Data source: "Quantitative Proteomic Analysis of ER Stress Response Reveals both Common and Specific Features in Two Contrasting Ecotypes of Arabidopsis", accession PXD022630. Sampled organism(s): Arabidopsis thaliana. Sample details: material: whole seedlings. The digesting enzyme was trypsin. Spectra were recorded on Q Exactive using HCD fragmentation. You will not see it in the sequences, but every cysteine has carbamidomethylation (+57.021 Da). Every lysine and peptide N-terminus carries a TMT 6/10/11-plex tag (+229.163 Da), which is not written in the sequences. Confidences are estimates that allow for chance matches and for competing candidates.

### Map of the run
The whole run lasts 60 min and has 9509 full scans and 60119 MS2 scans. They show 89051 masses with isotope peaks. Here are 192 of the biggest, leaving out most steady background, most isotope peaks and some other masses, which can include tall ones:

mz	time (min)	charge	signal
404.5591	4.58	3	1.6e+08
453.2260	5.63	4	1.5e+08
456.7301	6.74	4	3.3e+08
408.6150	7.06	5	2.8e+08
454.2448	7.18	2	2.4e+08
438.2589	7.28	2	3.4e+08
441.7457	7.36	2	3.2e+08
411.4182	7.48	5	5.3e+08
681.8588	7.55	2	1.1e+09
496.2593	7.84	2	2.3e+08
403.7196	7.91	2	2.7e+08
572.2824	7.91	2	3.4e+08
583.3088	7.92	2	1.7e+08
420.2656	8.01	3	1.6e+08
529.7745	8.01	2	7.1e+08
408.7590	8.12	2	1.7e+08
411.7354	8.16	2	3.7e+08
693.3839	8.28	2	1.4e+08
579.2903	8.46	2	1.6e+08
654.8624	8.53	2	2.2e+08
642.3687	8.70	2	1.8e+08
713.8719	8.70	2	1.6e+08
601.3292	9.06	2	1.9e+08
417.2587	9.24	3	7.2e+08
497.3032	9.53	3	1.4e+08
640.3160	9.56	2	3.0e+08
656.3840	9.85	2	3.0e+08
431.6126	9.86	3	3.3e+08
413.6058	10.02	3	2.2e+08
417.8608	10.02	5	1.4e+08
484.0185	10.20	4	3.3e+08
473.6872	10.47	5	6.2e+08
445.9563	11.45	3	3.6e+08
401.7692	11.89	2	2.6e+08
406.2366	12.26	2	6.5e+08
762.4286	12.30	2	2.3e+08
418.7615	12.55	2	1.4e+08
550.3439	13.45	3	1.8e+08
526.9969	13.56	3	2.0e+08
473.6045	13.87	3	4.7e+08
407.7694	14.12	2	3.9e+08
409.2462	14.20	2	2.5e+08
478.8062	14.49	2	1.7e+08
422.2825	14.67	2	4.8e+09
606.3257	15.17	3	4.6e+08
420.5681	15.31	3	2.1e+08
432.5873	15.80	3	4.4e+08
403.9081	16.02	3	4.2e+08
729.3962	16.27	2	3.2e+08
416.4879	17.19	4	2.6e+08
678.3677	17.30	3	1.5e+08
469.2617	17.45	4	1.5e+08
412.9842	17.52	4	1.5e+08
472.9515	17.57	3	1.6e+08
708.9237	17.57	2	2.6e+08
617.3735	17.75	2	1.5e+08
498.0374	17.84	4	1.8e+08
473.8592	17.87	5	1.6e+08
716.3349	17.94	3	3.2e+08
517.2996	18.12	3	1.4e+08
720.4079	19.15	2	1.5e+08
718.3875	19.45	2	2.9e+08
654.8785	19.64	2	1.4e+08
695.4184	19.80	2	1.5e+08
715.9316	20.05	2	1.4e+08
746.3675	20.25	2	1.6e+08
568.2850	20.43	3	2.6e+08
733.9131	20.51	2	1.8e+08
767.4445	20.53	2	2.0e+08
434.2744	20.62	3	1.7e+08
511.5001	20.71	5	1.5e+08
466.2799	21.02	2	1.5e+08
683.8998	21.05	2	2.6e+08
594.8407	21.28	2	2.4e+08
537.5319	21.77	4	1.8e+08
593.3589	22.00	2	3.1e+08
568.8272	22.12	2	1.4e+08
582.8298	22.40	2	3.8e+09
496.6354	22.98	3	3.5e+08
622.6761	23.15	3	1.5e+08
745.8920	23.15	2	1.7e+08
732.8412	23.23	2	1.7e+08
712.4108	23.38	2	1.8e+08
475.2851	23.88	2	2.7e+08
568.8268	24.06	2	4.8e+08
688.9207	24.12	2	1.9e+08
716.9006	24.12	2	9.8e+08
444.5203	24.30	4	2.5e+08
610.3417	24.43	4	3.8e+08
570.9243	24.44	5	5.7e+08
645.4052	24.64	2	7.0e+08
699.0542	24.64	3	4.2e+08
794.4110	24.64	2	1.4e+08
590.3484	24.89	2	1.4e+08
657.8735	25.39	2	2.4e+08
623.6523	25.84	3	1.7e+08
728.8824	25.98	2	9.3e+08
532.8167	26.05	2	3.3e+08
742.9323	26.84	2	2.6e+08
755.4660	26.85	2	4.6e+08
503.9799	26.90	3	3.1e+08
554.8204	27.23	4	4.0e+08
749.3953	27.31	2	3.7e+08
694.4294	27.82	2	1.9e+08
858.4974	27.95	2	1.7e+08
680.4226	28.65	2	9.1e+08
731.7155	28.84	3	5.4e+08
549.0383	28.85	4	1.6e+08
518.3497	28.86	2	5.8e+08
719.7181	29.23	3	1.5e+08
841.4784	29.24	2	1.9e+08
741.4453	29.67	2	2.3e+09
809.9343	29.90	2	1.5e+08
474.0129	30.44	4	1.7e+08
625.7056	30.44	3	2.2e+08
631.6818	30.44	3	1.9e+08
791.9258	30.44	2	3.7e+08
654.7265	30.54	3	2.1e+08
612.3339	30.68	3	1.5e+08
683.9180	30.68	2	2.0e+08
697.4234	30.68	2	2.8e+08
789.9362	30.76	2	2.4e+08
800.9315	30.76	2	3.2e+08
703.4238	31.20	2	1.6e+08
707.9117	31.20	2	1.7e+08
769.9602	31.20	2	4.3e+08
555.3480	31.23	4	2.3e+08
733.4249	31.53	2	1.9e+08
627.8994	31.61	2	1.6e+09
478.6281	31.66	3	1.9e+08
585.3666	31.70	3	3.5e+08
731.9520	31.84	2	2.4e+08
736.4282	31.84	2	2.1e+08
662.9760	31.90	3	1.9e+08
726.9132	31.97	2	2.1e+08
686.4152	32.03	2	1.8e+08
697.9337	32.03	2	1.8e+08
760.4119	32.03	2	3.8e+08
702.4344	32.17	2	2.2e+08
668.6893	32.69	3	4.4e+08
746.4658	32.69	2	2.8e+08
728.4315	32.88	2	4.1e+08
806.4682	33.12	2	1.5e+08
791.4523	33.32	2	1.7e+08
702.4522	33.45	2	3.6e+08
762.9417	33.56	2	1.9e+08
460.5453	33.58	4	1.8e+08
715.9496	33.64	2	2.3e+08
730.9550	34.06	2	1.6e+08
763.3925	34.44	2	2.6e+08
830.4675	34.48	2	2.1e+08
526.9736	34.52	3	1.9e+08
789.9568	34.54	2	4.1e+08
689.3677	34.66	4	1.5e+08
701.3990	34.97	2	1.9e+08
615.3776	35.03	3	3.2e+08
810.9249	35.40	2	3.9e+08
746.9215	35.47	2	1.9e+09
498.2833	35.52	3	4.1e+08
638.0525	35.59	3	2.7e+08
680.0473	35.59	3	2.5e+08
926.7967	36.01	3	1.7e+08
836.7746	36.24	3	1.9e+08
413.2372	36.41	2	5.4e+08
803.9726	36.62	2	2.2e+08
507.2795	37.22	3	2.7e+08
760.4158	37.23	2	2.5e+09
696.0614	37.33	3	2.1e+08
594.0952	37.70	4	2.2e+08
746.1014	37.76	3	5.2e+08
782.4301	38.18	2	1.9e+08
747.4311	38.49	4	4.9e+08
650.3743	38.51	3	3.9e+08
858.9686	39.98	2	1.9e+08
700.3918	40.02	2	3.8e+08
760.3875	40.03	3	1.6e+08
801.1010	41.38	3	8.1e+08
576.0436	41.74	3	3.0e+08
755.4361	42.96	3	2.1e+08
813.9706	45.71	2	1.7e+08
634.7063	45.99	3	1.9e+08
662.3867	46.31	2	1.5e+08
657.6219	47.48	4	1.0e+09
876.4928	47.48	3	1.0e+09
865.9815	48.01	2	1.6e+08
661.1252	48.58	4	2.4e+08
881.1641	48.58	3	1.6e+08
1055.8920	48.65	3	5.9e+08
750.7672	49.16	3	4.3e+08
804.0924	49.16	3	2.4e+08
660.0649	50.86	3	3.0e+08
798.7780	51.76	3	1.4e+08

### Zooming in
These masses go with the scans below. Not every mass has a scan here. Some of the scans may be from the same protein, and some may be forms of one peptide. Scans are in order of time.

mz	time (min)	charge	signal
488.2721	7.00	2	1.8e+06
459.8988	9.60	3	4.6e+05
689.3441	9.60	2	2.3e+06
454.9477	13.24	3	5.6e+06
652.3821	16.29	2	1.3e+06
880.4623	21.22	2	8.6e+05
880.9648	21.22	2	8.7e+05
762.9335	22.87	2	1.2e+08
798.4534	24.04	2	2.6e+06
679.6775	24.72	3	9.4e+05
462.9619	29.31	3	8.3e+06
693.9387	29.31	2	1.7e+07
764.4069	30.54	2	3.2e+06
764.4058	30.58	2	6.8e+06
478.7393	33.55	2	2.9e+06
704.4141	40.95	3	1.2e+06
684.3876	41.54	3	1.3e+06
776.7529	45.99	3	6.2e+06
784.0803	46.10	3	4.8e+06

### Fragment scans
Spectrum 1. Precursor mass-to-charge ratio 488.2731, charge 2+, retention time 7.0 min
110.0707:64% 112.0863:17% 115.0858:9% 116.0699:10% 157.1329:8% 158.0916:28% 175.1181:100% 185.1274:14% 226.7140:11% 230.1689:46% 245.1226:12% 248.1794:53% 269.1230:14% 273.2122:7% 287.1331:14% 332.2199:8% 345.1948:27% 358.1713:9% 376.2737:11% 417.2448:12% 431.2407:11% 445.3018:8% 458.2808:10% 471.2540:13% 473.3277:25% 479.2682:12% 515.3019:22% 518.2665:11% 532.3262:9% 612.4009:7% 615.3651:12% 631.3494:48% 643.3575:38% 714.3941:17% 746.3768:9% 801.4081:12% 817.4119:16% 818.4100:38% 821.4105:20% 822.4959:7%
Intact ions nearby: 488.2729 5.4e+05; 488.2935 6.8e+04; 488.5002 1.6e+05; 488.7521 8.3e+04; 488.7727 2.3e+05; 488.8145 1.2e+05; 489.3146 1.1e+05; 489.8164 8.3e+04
Marked peaks: y1 +R at 175.1181, y5 at 518.2665, y6 +L at 631.3494, b1 +D at 345.1948, b2 +L at 458.2808, b3 +G at 515.3019, b4 +Q at 643.3575, b5 +A at 714.3941, y1-NH3 at 158.0916, y2-NH3 at 245.1226, a4 at 615.3651, precursor-H2O++ at 479.2682, int. QAS-H2O at 269.1230, int. QAS at 287.1331, immonium R-NH3 at 112.0863, intact tag at 230.1689
Ranking:
  DLGQASR 99%
From: Uncharacterized protein (AN1_LOCUS17275, A0A654FLZ1)

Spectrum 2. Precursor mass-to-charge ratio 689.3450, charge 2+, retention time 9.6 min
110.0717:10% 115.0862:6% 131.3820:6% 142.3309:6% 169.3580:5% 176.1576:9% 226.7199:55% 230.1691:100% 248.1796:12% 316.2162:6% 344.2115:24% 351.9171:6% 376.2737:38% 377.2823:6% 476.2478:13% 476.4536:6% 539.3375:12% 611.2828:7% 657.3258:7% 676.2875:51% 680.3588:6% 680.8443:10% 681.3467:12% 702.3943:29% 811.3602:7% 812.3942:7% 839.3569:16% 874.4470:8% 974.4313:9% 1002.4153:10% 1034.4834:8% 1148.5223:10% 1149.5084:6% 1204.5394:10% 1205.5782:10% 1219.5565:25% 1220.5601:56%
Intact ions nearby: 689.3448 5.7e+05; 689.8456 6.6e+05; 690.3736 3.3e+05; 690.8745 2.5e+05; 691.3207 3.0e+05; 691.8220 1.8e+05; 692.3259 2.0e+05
Marked peaks: y1 +K at 376.2737, y2 +Y at 539.3375, y3 +Y at 702.3943, y5 +GD at 874.4470, y6 +C at 1034.4834, b1 +N at 344.2115, b4 +CGD at 676.2875, b5 +Y at 839.3569, b6 +Y at 1002.4153, a1 at 316.2162, a2 at 476.2478, a5 at 811.3602, a6 at 974.4313, intact tag at 230.1691, y1 iso1 at 377.2823
Ranking:
  NCGDYYK 99%
From: Tetratricopeptide repeat (TPR)-like superfamily protein (AN1_LOCUS497, A0A654E862)

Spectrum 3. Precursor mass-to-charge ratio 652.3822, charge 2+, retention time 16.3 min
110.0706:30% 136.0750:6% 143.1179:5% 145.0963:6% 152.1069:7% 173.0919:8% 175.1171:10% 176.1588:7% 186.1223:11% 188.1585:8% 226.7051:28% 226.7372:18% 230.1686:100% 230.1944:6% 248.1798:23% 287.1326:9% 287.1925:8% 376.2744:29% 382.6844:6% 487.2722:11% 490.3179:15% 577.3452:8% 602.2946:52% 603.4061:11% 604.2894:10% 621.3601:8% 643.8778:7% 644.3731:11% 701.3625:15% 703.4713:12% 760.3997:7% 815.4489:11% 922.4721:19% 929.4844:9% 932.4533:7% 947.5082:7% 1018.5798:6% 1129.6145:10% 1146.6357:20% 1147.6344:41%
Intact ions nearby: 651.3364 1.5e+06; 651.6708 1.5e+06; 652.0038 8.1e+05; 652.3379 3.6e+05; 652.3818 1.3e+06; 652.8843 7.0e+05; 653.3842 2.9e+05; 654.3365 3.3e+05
Marked peaks: y1 +K at 376.2744, y2 +N at 490.3179, y3 +L at 603.4061, b1 +G at 287.1925, b3 +AE at 487.2722, b4 +D at 602.2946, b5 +V at 701.3625, precursor-NH3++ at 643.8778, intact tag at 230.1686
Ranking:
  GAEDVLNK 95%
From: PH domain-containing protein (At5g05710, A0A654FYT3)

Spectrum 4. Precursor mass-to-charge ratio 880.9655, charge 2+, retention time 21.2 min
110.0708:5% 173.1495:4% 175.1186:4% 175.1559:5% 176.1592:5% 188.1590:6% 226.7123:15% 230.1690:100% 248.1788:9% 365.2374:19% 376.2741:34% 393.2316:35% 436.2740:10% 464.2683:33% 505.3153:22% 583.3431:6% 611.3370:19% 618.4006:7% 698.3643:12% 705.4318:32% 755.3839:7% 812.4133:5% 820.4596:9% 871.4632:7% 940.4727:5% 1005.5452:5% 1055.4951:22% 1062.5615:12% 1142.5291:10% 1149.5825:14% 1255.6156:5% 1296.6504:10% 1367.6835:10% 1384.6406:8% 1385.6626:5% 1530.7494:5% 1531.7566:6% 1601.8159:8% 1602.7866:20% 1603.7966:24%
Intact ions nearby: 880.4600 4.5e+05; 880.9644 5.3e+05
Marked peaks: y1 +K at 376.2741, y2 +E at 505.3153, y3 +I at 618.4006, y4 +S at 705.4318, y5 +D at 820.4596, y7 +GQ at 1005.5452, y8 +G at 1062.5615, y9 +S at 1149.5825, y10 +F at 1296.6504, y11 +A at 1367.6835, b1 +Y at 393.2316, b2 +A at 464.2683, b3 +F at 611.3370, b4 +S at 698.3643, b5 +G at 755.3839, b6 +G at 812.4133, b7 +Q at 940.4727, b8 +D at 1055.4951, b9 +S at 1142.5291, b10 +I at 1255.6156, b11 +E at 1384.6406, a1 at 365.2374, a2 at 436.2740, a3 at 583.3431, precursor-H2O++ at 871.4632, intact tag at 230.1690, b11 iso1 at 1385.6626
Ranking:
  YAFSGGQDSIEK picked at isotope +1 99%
From: Tryptophan--tRNA ligase, cytoplasmic (At3g04600, Q9SR15)

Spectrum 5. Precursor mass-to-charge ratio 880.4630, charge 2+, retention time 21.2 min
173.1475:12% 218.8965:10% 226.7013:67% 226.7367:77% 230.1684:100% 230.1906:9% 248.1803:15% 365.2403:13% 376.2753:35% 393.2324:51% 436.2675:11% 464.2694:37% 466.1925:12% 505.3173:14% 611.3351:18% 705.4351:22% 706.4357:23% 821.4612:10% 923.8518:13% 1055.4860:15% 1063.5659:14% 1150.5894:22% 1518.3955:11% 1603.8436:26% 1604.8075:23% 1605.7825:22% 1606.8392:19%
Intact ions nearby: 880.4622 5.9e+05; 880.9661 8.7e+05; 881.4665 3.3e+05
Marked peaks: y1 +K at 376.2753, y2 +E at 505.3173, y4 +SI at 705.4351, b1 +Y at 393.2324, b2 +A at 464.2694, b3 +F at 611.3351, a1 at 365.2403, intact tag at 230.1684
Ranking:
  YAFSGGQDSIEK 99%
From: Tryptophan--tRNA ligase, cytoplasmic (At3g04600, Q9SR15)

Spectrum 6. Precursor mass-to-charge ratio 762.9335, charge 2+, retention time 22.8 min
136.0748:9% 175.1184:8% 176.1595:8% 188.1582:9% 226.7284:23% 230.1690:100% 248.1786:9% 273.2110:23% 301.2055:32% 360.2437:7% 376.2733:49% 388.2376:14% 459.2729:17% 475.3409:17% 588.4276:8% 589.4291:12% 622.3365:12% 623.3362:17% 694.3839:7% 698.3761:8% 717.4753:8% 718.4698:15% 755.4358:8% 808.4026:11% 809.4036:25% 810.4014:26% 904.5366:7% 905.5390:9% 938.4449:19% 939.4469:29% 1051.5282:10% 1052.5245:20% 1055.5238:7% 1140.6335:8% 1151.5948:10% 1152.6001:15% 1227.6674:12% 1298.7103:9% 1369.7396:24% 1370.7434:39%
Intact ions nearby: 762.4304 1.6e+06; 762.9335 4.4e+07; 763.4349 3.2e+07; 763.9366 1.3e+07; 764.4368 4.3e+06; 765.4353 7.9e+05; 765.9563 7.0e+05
Marked peaks: y1 +K at 376.2733, y2 +V at 475.3409, y3 +L at 588.4276, y4 +E at 717.4753, b1 +A at 301.2055, b2 +S at 388.2376, b3 +A at 459.2729, b4 +Y at 622.3365, b6 +AD at 808.4026, a1 at 273.2110, a2 at 360.2437, immonium Y at 136.0748, intact tag at 230.1690
Ranking:
  ASAYADELVK 99%
From: Fructose-bisphosphate aldolase 1, chloroplastic (FBA1, Q9SJU4)

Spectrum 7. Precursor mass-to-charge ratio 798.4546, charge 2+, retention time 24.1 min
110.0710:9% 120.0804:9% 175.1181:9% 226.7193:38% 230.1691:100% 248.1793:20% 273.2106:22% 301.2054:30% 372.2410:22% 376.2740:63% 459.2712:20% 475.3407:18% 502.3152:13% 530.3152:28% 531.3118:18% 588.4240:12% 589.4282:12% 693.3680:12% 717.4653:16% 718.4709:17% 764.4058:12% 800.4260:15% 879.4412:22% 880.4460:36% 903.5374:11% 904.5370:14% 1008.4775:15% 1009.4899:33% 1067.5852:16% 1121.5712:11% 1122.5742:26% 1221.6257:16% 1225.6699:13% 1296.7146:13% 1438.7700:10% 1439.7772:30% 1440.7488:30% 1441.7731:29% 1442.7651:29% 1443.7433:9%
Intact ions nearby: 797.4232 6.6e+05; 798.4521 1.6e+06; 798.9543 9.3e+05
Relative to scan 6, this peptide measures about 71.04 Da heavier. Shared peaks include that scan's b1, y1, y2, y3 and y4. Moved by the same mass: that scan's b2 to 459.2712 (b3 here), b3 to 530.3152 (b4 here), b4 to 693.3680 (b5 here), b6 to 879.4412 (b7 here).
Marked peaks: y1 +K at 376.2740, y2 +V at 475.3407, y3 +L at 588.4240, y4 +E at 717.4653, y6 +AD at 903.5374, b1 +A at 301.2054, b2 +A at 372.2410, b3 +S at 459.2712, b4 +A at 530.3152, b5 +Y at 693.3680, b6 +A at 764.4058, b7 +D at 879.4412, b8 +E at 1008.4775, b9 +L at 1121.5712, a1 at 273.2106, a4 at 502.3152, intact tag at 230.1691, b4 iso1 at 531.3118
Ranking:
  AASAYADELVK 99%
From: Fructose-bisphosphate aldolase 1, chloroplastic (FBA1, Q9SJU4)

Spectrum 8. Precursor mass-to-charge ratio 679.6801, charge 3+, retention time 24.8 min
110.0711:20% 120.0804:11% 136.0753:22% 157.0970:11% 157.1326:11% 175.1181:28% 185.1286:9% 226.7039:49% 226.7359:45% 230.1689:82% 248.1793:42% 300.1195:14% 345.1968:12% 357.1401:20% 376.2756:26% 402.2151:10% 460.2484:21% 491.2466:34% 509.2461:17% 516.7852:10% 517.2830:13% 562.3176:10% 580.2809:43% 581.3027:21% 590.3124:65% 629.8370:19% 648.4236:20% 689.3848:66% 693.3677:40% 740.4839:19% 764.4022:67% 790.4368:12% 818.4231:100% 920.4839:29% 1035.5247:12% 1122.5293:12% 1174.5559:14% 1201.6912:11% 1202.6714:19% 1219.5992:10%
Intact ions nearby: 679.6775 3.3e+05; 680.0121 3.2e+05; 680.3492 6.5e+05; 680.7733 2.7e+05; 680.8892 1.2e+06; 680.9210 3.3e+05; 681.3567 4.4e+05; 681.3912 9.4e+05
Marked peaks: y1 +R at 175.1181, y4 +NYG at 509.2461, y5 +A at 580.2809, y6 +L at 693.3677, y7 +A at 764.4022, y9 +GV at 920.4839, y10 +D at 1035.5247, y12 +PS at 1219.5992, b2 +CT at 491.2466, b3 +V at 590.3124, b4 +V at 689.3848, b5 +E at 818.4231, b9 at 1174.5559, a3 at 562.3176, a5 at 790.4368, int. GV at 157.0970, int. AL-CO at 157.1326, int. AL at 185.1286, int. PSD at 300.1195, int. PSDG at 357.1401, immonium Y at 136.0753, intact tag at 230.1689
Ranking:
  CTVVEPSDGVALANYGR 99%
From: Tetratricopeptide repeat (TPR)-like superfamily protein (AN1_LOCUS497, A0A654E862)

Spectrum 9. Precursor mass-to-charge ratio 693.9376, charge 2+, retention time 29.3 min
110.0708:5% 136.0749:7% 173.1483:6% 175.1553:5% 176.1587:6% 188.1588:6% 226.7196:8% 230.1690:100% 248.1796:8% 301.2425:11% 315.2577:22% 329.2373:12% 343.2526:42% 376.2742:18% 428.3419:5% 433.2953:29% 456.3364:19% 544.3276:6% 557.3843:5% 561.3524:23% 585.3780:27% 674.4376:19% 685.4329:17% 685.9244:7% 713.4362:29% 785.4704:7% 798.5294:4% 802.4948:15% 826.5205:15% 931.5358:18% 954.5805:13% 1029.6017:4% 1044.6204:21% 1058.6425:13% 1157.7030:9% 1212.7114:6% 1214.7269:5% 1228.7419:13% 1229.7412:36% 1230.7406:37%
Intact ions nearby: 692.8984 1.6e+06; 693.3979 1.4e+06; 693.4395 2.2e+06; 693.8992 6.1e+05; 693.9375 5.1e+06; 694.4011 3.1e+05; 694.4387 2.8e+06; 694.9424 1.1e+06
Marked peaks: y1 +K at 376.2742, y2 +G at 433.2953, y3 +Q at 561.3524, y4 +L at 674.4376, y5 +Q at 802.4948, y6 +E at 931.5358, y7 +L at 1044.6204, b1 +L at 343.2526, b2 +L at 456.3364, b3 +E at 585.3780, b4 +Q at 713.4362, b5 +L at 826.5205, b6 +Q at 954.5805, y3-NH3 at 544.3276, y5-NH3 at 785.4704, a1 at 315.2577, a2 at 428.3419, a3 at 557.3843, a4 at 685.4329, a5 at 798.5294, intact tag at 230.1690
Ranking:
  LLEQLQGK 99%
From: tRNA (guanine-N(7)-)-methyltransferase non-catalytic subunit (AT9943_LOCUS192, A0A7G2DN46)

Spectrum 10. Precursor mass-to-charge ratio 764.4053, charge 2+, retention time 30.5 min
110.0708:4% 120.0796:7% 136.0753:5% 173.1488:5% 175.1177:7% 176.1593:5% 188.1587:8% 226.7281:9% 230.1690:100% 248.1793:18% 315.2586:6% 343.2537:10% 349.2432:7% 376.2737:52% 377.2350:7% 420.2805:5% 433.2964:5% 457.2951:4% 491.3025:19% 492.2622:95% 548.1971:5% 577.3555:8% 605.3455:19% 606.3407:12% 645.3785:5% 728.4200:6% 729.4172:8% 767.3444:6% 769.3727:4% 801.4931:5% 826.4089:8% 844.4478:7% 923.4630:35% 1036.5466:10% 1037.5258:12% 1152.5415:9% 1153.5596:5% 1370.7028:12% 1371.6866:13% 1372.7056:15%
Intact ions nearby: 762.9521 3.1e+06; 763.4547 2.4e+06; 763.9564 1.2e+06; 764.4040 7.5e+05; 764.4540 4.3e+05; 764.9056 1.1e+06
Marked peaks: y1 +K at 376.2737, y2 +D at 491.3025, y4 +YD at 769.3727, y5 +G at 826.4089, y6 +P at 923.4630, y7 +L at 1036.5466, b1 +F at 377.2350, b2 +D at 492.2622, b3 +L at 605.3455, b7 at 1037.5258, b8 +D at 1152.5415, a1 at 349.2432, a3 at 577.3555, int. PGYDD at 548.1971, immonium F at 120.0796, immonium Y at 136.0753, intact tag at 230.1690, b3 iso1 at 606.3407, b8 iso1 at 1153.5596
Ranking:
  FDLPGYDDK 99%
From: Tetratricopeptide repeat (TPR)-like superfamily protein (AN1_LOCUS497, A0A654E862)

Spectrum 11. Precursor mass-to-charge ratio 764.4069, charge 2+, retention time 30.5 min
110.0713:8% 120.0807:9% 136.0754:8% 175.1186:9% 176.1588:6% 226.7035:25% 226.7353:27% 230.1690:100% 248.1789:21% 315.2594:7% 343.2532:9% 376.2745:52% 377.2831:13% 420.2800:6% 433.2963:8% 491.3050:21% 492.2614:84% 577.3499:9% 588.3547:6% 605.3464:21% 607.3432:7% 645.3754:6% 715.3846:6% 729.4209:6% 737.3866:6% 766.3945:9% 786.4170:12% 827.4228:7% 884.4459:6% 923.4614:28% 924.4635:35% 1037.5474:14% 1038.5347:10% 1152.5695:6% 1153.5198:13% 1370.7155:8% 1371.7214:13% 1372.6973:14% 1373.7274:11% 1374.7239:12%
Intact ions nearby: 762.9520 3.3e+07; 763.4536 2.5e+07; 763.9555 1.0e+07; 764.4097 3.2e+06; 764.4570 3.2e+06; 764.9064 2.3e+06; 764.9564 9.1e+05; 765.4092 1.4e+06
The same precursor as scan 10 and at about the same time. Recurring here: scan 10's b2, b3, y1, y2 and y6.
Marked peaks: y1 +K at 376.2745, y2 +D at 491.3050, y6 at 923.4614, b2 +FD at 492.2614, b3 +L at 605.3464, b8 at 1152.5695, a3 at 577.3499, immonium F at 120.0807, immonium Y at 136.0754, intact tag at 230.1690, y1 iso1 at 377.2831
Ranking:
  FDLPGYDDK 99%
From: Tetratricopeptide repeat (TPR)-like superfamily protein (AN1_LOCUS497, A0A654E862)

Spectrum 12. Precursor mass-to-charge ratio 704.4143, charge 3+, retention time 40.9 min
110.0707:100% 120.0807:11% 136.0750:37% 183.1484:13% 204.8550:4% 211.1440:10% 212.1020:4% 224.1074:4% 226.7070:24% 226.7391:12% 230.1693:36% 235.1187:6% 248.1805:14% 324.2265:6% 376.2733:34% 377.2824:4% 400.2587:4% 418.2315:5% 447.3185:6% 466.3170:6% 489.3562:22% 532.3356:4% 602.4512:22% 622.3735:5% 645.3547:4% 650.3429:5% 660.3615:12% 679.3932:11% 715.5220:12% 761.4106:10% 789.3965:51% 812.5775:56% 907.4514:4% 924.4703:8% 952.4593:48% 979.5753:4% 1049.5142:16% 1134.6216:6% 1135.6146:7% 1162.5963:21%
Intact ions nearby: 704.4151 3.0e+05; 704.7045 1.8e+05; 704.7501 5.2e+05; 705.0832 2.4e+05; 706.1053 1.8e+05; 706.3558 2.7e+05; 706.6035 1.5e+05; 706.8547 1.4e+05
Marked peaks: y1 +K at 376.2733, y2 +L at 489.3562, y3 +L at 602.4512, y4 +L at 715.5220, y5 +P at 812.5775, b2 +GM at 418.2315, b4 +LE at 660.3615, b5 +E at 789.3965, b6 +Y at 952.4593, b7 +P at 1049.5142, b8 +L at 1162.5963, a5 at 761.4106, a6 at 924.4703, int. PL-CO at 183.1484, int. PL at 211.1440, int. HP at 235.1187, int. PLL at 324.2265, immonium H at 110.0707, immonium Y at 136.0750, intact tag at 230.1693, y1 iso1 at 377.2824
Ranking:
  GMLEEYPLHPLLLK 99%
From: Tetratricopeptide repeat (TPR)-like superfamily protein (AN1_LOCUS497, A0A654E862)

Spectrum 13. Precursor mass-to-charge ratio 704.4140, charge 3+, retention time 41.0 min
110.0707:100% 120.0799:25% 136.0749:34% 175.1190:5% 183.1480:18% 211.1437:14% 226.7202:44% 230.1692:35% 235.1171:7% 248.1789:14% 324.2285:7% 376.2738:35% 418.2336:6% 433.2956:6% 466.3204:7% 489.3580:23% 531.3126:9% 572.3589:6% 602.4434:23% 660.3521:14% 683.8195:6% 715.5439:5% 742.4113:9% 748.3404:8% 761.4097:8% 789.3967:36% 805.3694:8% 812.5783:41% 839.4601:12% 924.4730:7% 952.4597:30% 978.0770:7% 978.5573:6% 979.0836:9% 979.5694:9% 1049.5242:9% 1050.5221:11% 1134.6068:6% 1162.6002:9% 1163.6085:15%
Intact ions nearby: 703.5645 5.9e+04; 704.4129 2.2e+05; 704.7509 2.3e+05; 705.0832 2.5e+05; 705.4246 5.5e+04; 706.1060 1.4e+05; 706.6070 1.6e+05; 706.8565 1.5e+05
The same precursor as scan 12 and at about the same time. The peaks in common include scan 12's b5, b6, b7, b8, y1, y2, y3 and y5.
Marked peaks: y1 +K at 376.2738, y2 +L at 489.3580, y3 +L at 602.4434, y5 +PL at 812.5783, b2 +GM at 418.2336, b3 +L at 531.3126, b4 +E at 660.3521, b5 +E at 789.3967, b6 +Y at 952.4597, b7 +P at 1049.5242, b8 +L at 1162.6002, a5 at 761.4097, a6 at 924.4730, a8 at 1134.6068, int. PL-CO at 183.1480, int. PL at 211.1437, int. HP at 235.1171, int. PLL at 324.2285, immonium H at 110.0707, immonium Y at 136.0749, intact tag at 230.1692, b7 iso1 at 1050.5221
Ranking:
  GMLEEYPLHPLLLK 99%
From: Tetratricopeptide repeat (TPR)-like superfamily protein (AN1_LOCUS497, A0A654E862)

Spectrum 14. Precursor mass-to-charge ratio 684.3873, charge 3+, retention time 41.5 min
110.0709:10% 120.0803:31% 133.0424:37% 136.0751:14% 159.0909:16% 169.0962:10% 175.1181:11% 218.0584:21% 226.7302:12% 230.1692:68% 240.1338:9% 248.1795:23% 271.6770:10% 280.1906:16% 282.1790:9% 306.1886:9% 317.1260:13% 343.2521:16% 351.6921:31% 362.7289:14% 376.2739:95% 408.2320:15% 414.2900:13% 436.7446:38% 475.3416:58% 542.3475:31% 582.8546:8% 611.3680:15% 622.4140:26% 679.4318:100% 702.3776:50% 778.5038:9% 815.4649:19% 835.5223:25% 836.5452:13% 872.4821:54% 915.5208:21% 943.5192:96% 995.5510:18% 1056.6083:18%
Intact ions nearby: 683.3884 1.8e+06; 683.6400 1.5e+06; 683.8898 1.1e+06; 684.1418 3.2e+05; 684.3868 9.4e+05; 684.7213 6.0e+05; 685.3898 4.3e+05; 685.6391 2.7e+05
Marked peaks: y1 +K at 376.2739, y2 +V at 475.3416, y3 +F at 622.4140, y4 +G at 679.4318, y5 +V at 778.5038, y6 +G at 835.5223, y7 +C at 995.5510, b1 +I at 343.2521, b2 +A at 414.2900, b3 +Q at 542.3475, b4 +C at 702.3776, b5 +L at 815.4649, b6 +G at 872.4821, b7 +A at 943.5192, b8 +I at 1056.6083, a7 at 915.5208, int. CG at 218.0584, int. CGV at 317.1260, immonium F at 120.0803, immonium C(cam) at 133.0424, intact tag at 230.1692
Ranking:
  IAQCLGAICGVGFVK 99%
From: Aquaporin PIP2-7 (PIP2-7, P93004) (or a close relative)

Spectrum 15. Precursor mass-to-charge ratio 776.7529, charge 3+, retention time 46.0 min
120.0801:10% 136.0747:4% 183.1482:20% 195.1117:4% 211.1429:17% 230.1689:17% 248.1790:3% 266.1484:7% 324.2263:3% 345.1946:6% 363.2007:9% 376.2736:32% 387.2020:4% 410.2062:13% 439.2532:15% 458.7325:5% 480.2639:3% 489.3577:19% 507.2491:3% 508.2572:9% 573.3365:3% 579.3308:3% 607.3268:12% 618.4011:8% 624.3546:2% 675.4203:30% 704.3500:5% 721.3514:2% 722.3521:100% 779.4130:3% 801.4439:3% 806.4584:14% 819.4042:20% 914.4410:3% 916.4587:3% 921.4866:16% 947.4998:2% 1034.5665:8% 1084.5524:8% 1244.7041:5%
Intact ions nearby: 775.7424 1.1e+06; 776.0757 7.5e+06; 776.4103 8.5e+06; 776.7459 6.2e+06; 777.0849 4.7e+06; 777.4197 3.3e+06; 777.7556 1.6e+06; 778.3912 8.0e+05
Marked peaks: y1 +K at 376.2736, y2 +L at 489.3577, y3 +E at 618.4011, y4 +G at 675.4203, y5 +M at 806.4584, y6 +D at 921.4866, y7 +L at 1034.5665, y9 +PL at 1244.7041, b1 +D at 345.1946, b2 +Y at 508.2572, b3 +V at 607.3268, b4 +D at 722.3521, b5 +P at 819.4042, b6 +P at 916.4587, b8 +PA at 1084.5524, a2 at 480.2639, a3 at 579.3308, int. PL-CO at 183.1482, int. PP at 195.1117, int. PL at 211.1429, int. PPA at 266.1484, int. PLL at 324.2263, int. PPPA at 363.2007, int. PLLD at 439.2532, int. PPPAPL at 573.3365, immonium Y at 136.0747, intact tag at 230.1689
Ranking:
  DYVDPPPAPLLDMGELK 99%
From: Aquaporin PIP2-7 (PIP2-7, P93004)

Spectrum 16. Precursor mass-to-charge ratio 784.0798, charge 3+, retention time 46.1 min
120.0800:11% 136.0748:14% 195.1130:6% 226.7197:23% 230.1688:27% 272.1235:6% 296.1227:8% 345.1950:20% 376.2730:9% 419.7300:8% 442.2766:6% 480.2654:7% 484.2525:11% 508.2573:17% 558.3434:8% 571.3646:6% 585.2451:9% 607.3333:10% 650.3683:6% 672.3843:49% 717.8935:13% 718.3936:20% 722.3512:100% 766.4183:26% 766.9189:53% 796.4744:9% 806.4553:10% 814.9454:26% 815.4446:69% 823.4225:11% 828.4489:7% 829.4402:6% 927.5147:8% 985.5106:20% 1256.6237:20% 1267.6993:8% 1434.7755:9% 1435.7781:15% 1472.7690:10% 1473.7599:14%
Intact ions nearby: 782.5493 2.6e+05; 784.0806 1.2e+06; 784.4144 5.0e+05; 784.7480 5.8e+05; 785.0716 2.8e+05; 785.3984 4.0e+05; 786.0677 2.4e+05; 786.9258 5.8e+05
Compared with scan 15, the neutral mass is about 21.98 Da heavier. The peaks in common include scan 15's b1, b2, b4, y1 and y5.
Marked peaks: y1 +K at 376.2730, y5 at 806.4553, y11 at 1434.7755, y11++ at 717.8935, y12++ +P at 766.4183, y13++ +P at 814.9454, b1 +D at 345.1950, b2 +Y at 508.2573, b4 +VD at 722.3512, a2 at 480.2654, immonium Y at 136.0748, intact tag at 230.1688, y11++ iso1 at 718.3936
Ranking:
  DYVDPPPAPLLDMGELK + a sodium ion in place of a proton (+21.982 Da) (site open) 90%
From: Aquaporin PIP2-7 (PIP2-7, P93004)

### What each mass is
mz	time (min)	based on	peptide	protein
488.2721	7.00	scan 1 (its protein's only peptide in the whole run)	DLGQASR	Uncharacterized protein (A0A654FLZ1) (rests on one peptide)
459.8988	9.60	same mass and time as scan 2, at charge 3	NCGDYYK	Tetratricopeptide repeat (TPR)-like superfamily protein (A0A654E862)
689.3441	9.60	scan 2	NCGDYYK	Tetratricopeptide repeat (TPR)-like superfamily protein (A0A654E862)
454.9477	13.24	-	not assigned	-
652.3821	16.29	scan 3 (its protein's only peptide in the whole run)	GAEDVLNK	PH domain-containing protein (A0A654FYT3) (rests on one peptide)
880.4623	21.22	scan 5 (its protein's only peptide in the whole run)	YAFSGGQDSIEK	At3g04600 (rests on one peptide)
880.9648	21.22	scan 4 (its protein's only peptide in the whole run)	YAFSGGQDSIEK picked at isotope +1	At3g04600 (rests on one peptide)
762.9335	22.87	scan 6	ASAYADELVK	FBA1
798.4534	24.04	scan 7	AASAYADELVK	FBA1
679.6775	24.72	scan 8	CTVVEPSDGVALANYGR	Tetratricopeptide repeat (TPR)-like superfamily protein (A0A654E862)
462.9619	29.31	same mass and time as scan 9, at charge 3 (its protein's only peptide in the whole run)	LLEQLQGK	tRNA (guanine-N(7)-)-methyltransferase non-catalytic subunit (A0A7G2DN46) (rests on one peptide)
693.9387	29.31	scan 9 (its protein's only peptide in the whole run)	LLEQLQGK	tRNA (guanine-N(7)-)-methyltransferase non-catalytic subunit (A0A7G2DN46) (rests on one peptide)
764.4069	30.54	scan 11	FDLPGYDDK	Tetratricopeptide repeat (TPR)-like superfamily protein (A0A654E862)
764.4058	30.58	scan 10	FDLPGYDDK	Tetratricopeptide repeat (TPR)-like superfamily protein (A0A654E862)
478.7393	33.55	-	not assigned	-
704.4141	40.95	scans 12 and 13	GMLEEYPLHPLLLK	Tetratricopeptide repeat (TPR)-like superfamily protein (A0A654E862)
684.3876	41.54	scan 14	IAQCLGAICGVGFVK	PIP2-7 (or a close relative)
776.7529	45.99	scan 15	DYVDPPPAPLLDMGELK	PIP2-7
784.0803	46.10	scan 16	DYVDPPPAPLLDMGELK + a sodium ion in place of a proton (+21.982 Da) (site open)	PIP2-7

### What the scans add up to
- Scans 2, 8, 10, 11, 12 and 13: 4 peptides of Tetratricopeptide repeat (TPR)-like superfamily protein (AN1_LOCUS497, A0A654E862). These scans cover residues 111-140 and 162-178 of its 315 residues.
- Scans 6 and 7: 2 peptides of Fructose-bisphosphate aldolase 1, chloroplastic (FBA1, Q9SJU4). These scans cover residues 48-58 of its 399 residues.
- Scans 14, 15 and 16: 2 peptides of Aquaporin PIP2-7 (PIP2-7, P93004). These scans cover residues 16-32 and 123-137 of its 280 residues. 1 of the peptides could also come from a close relative.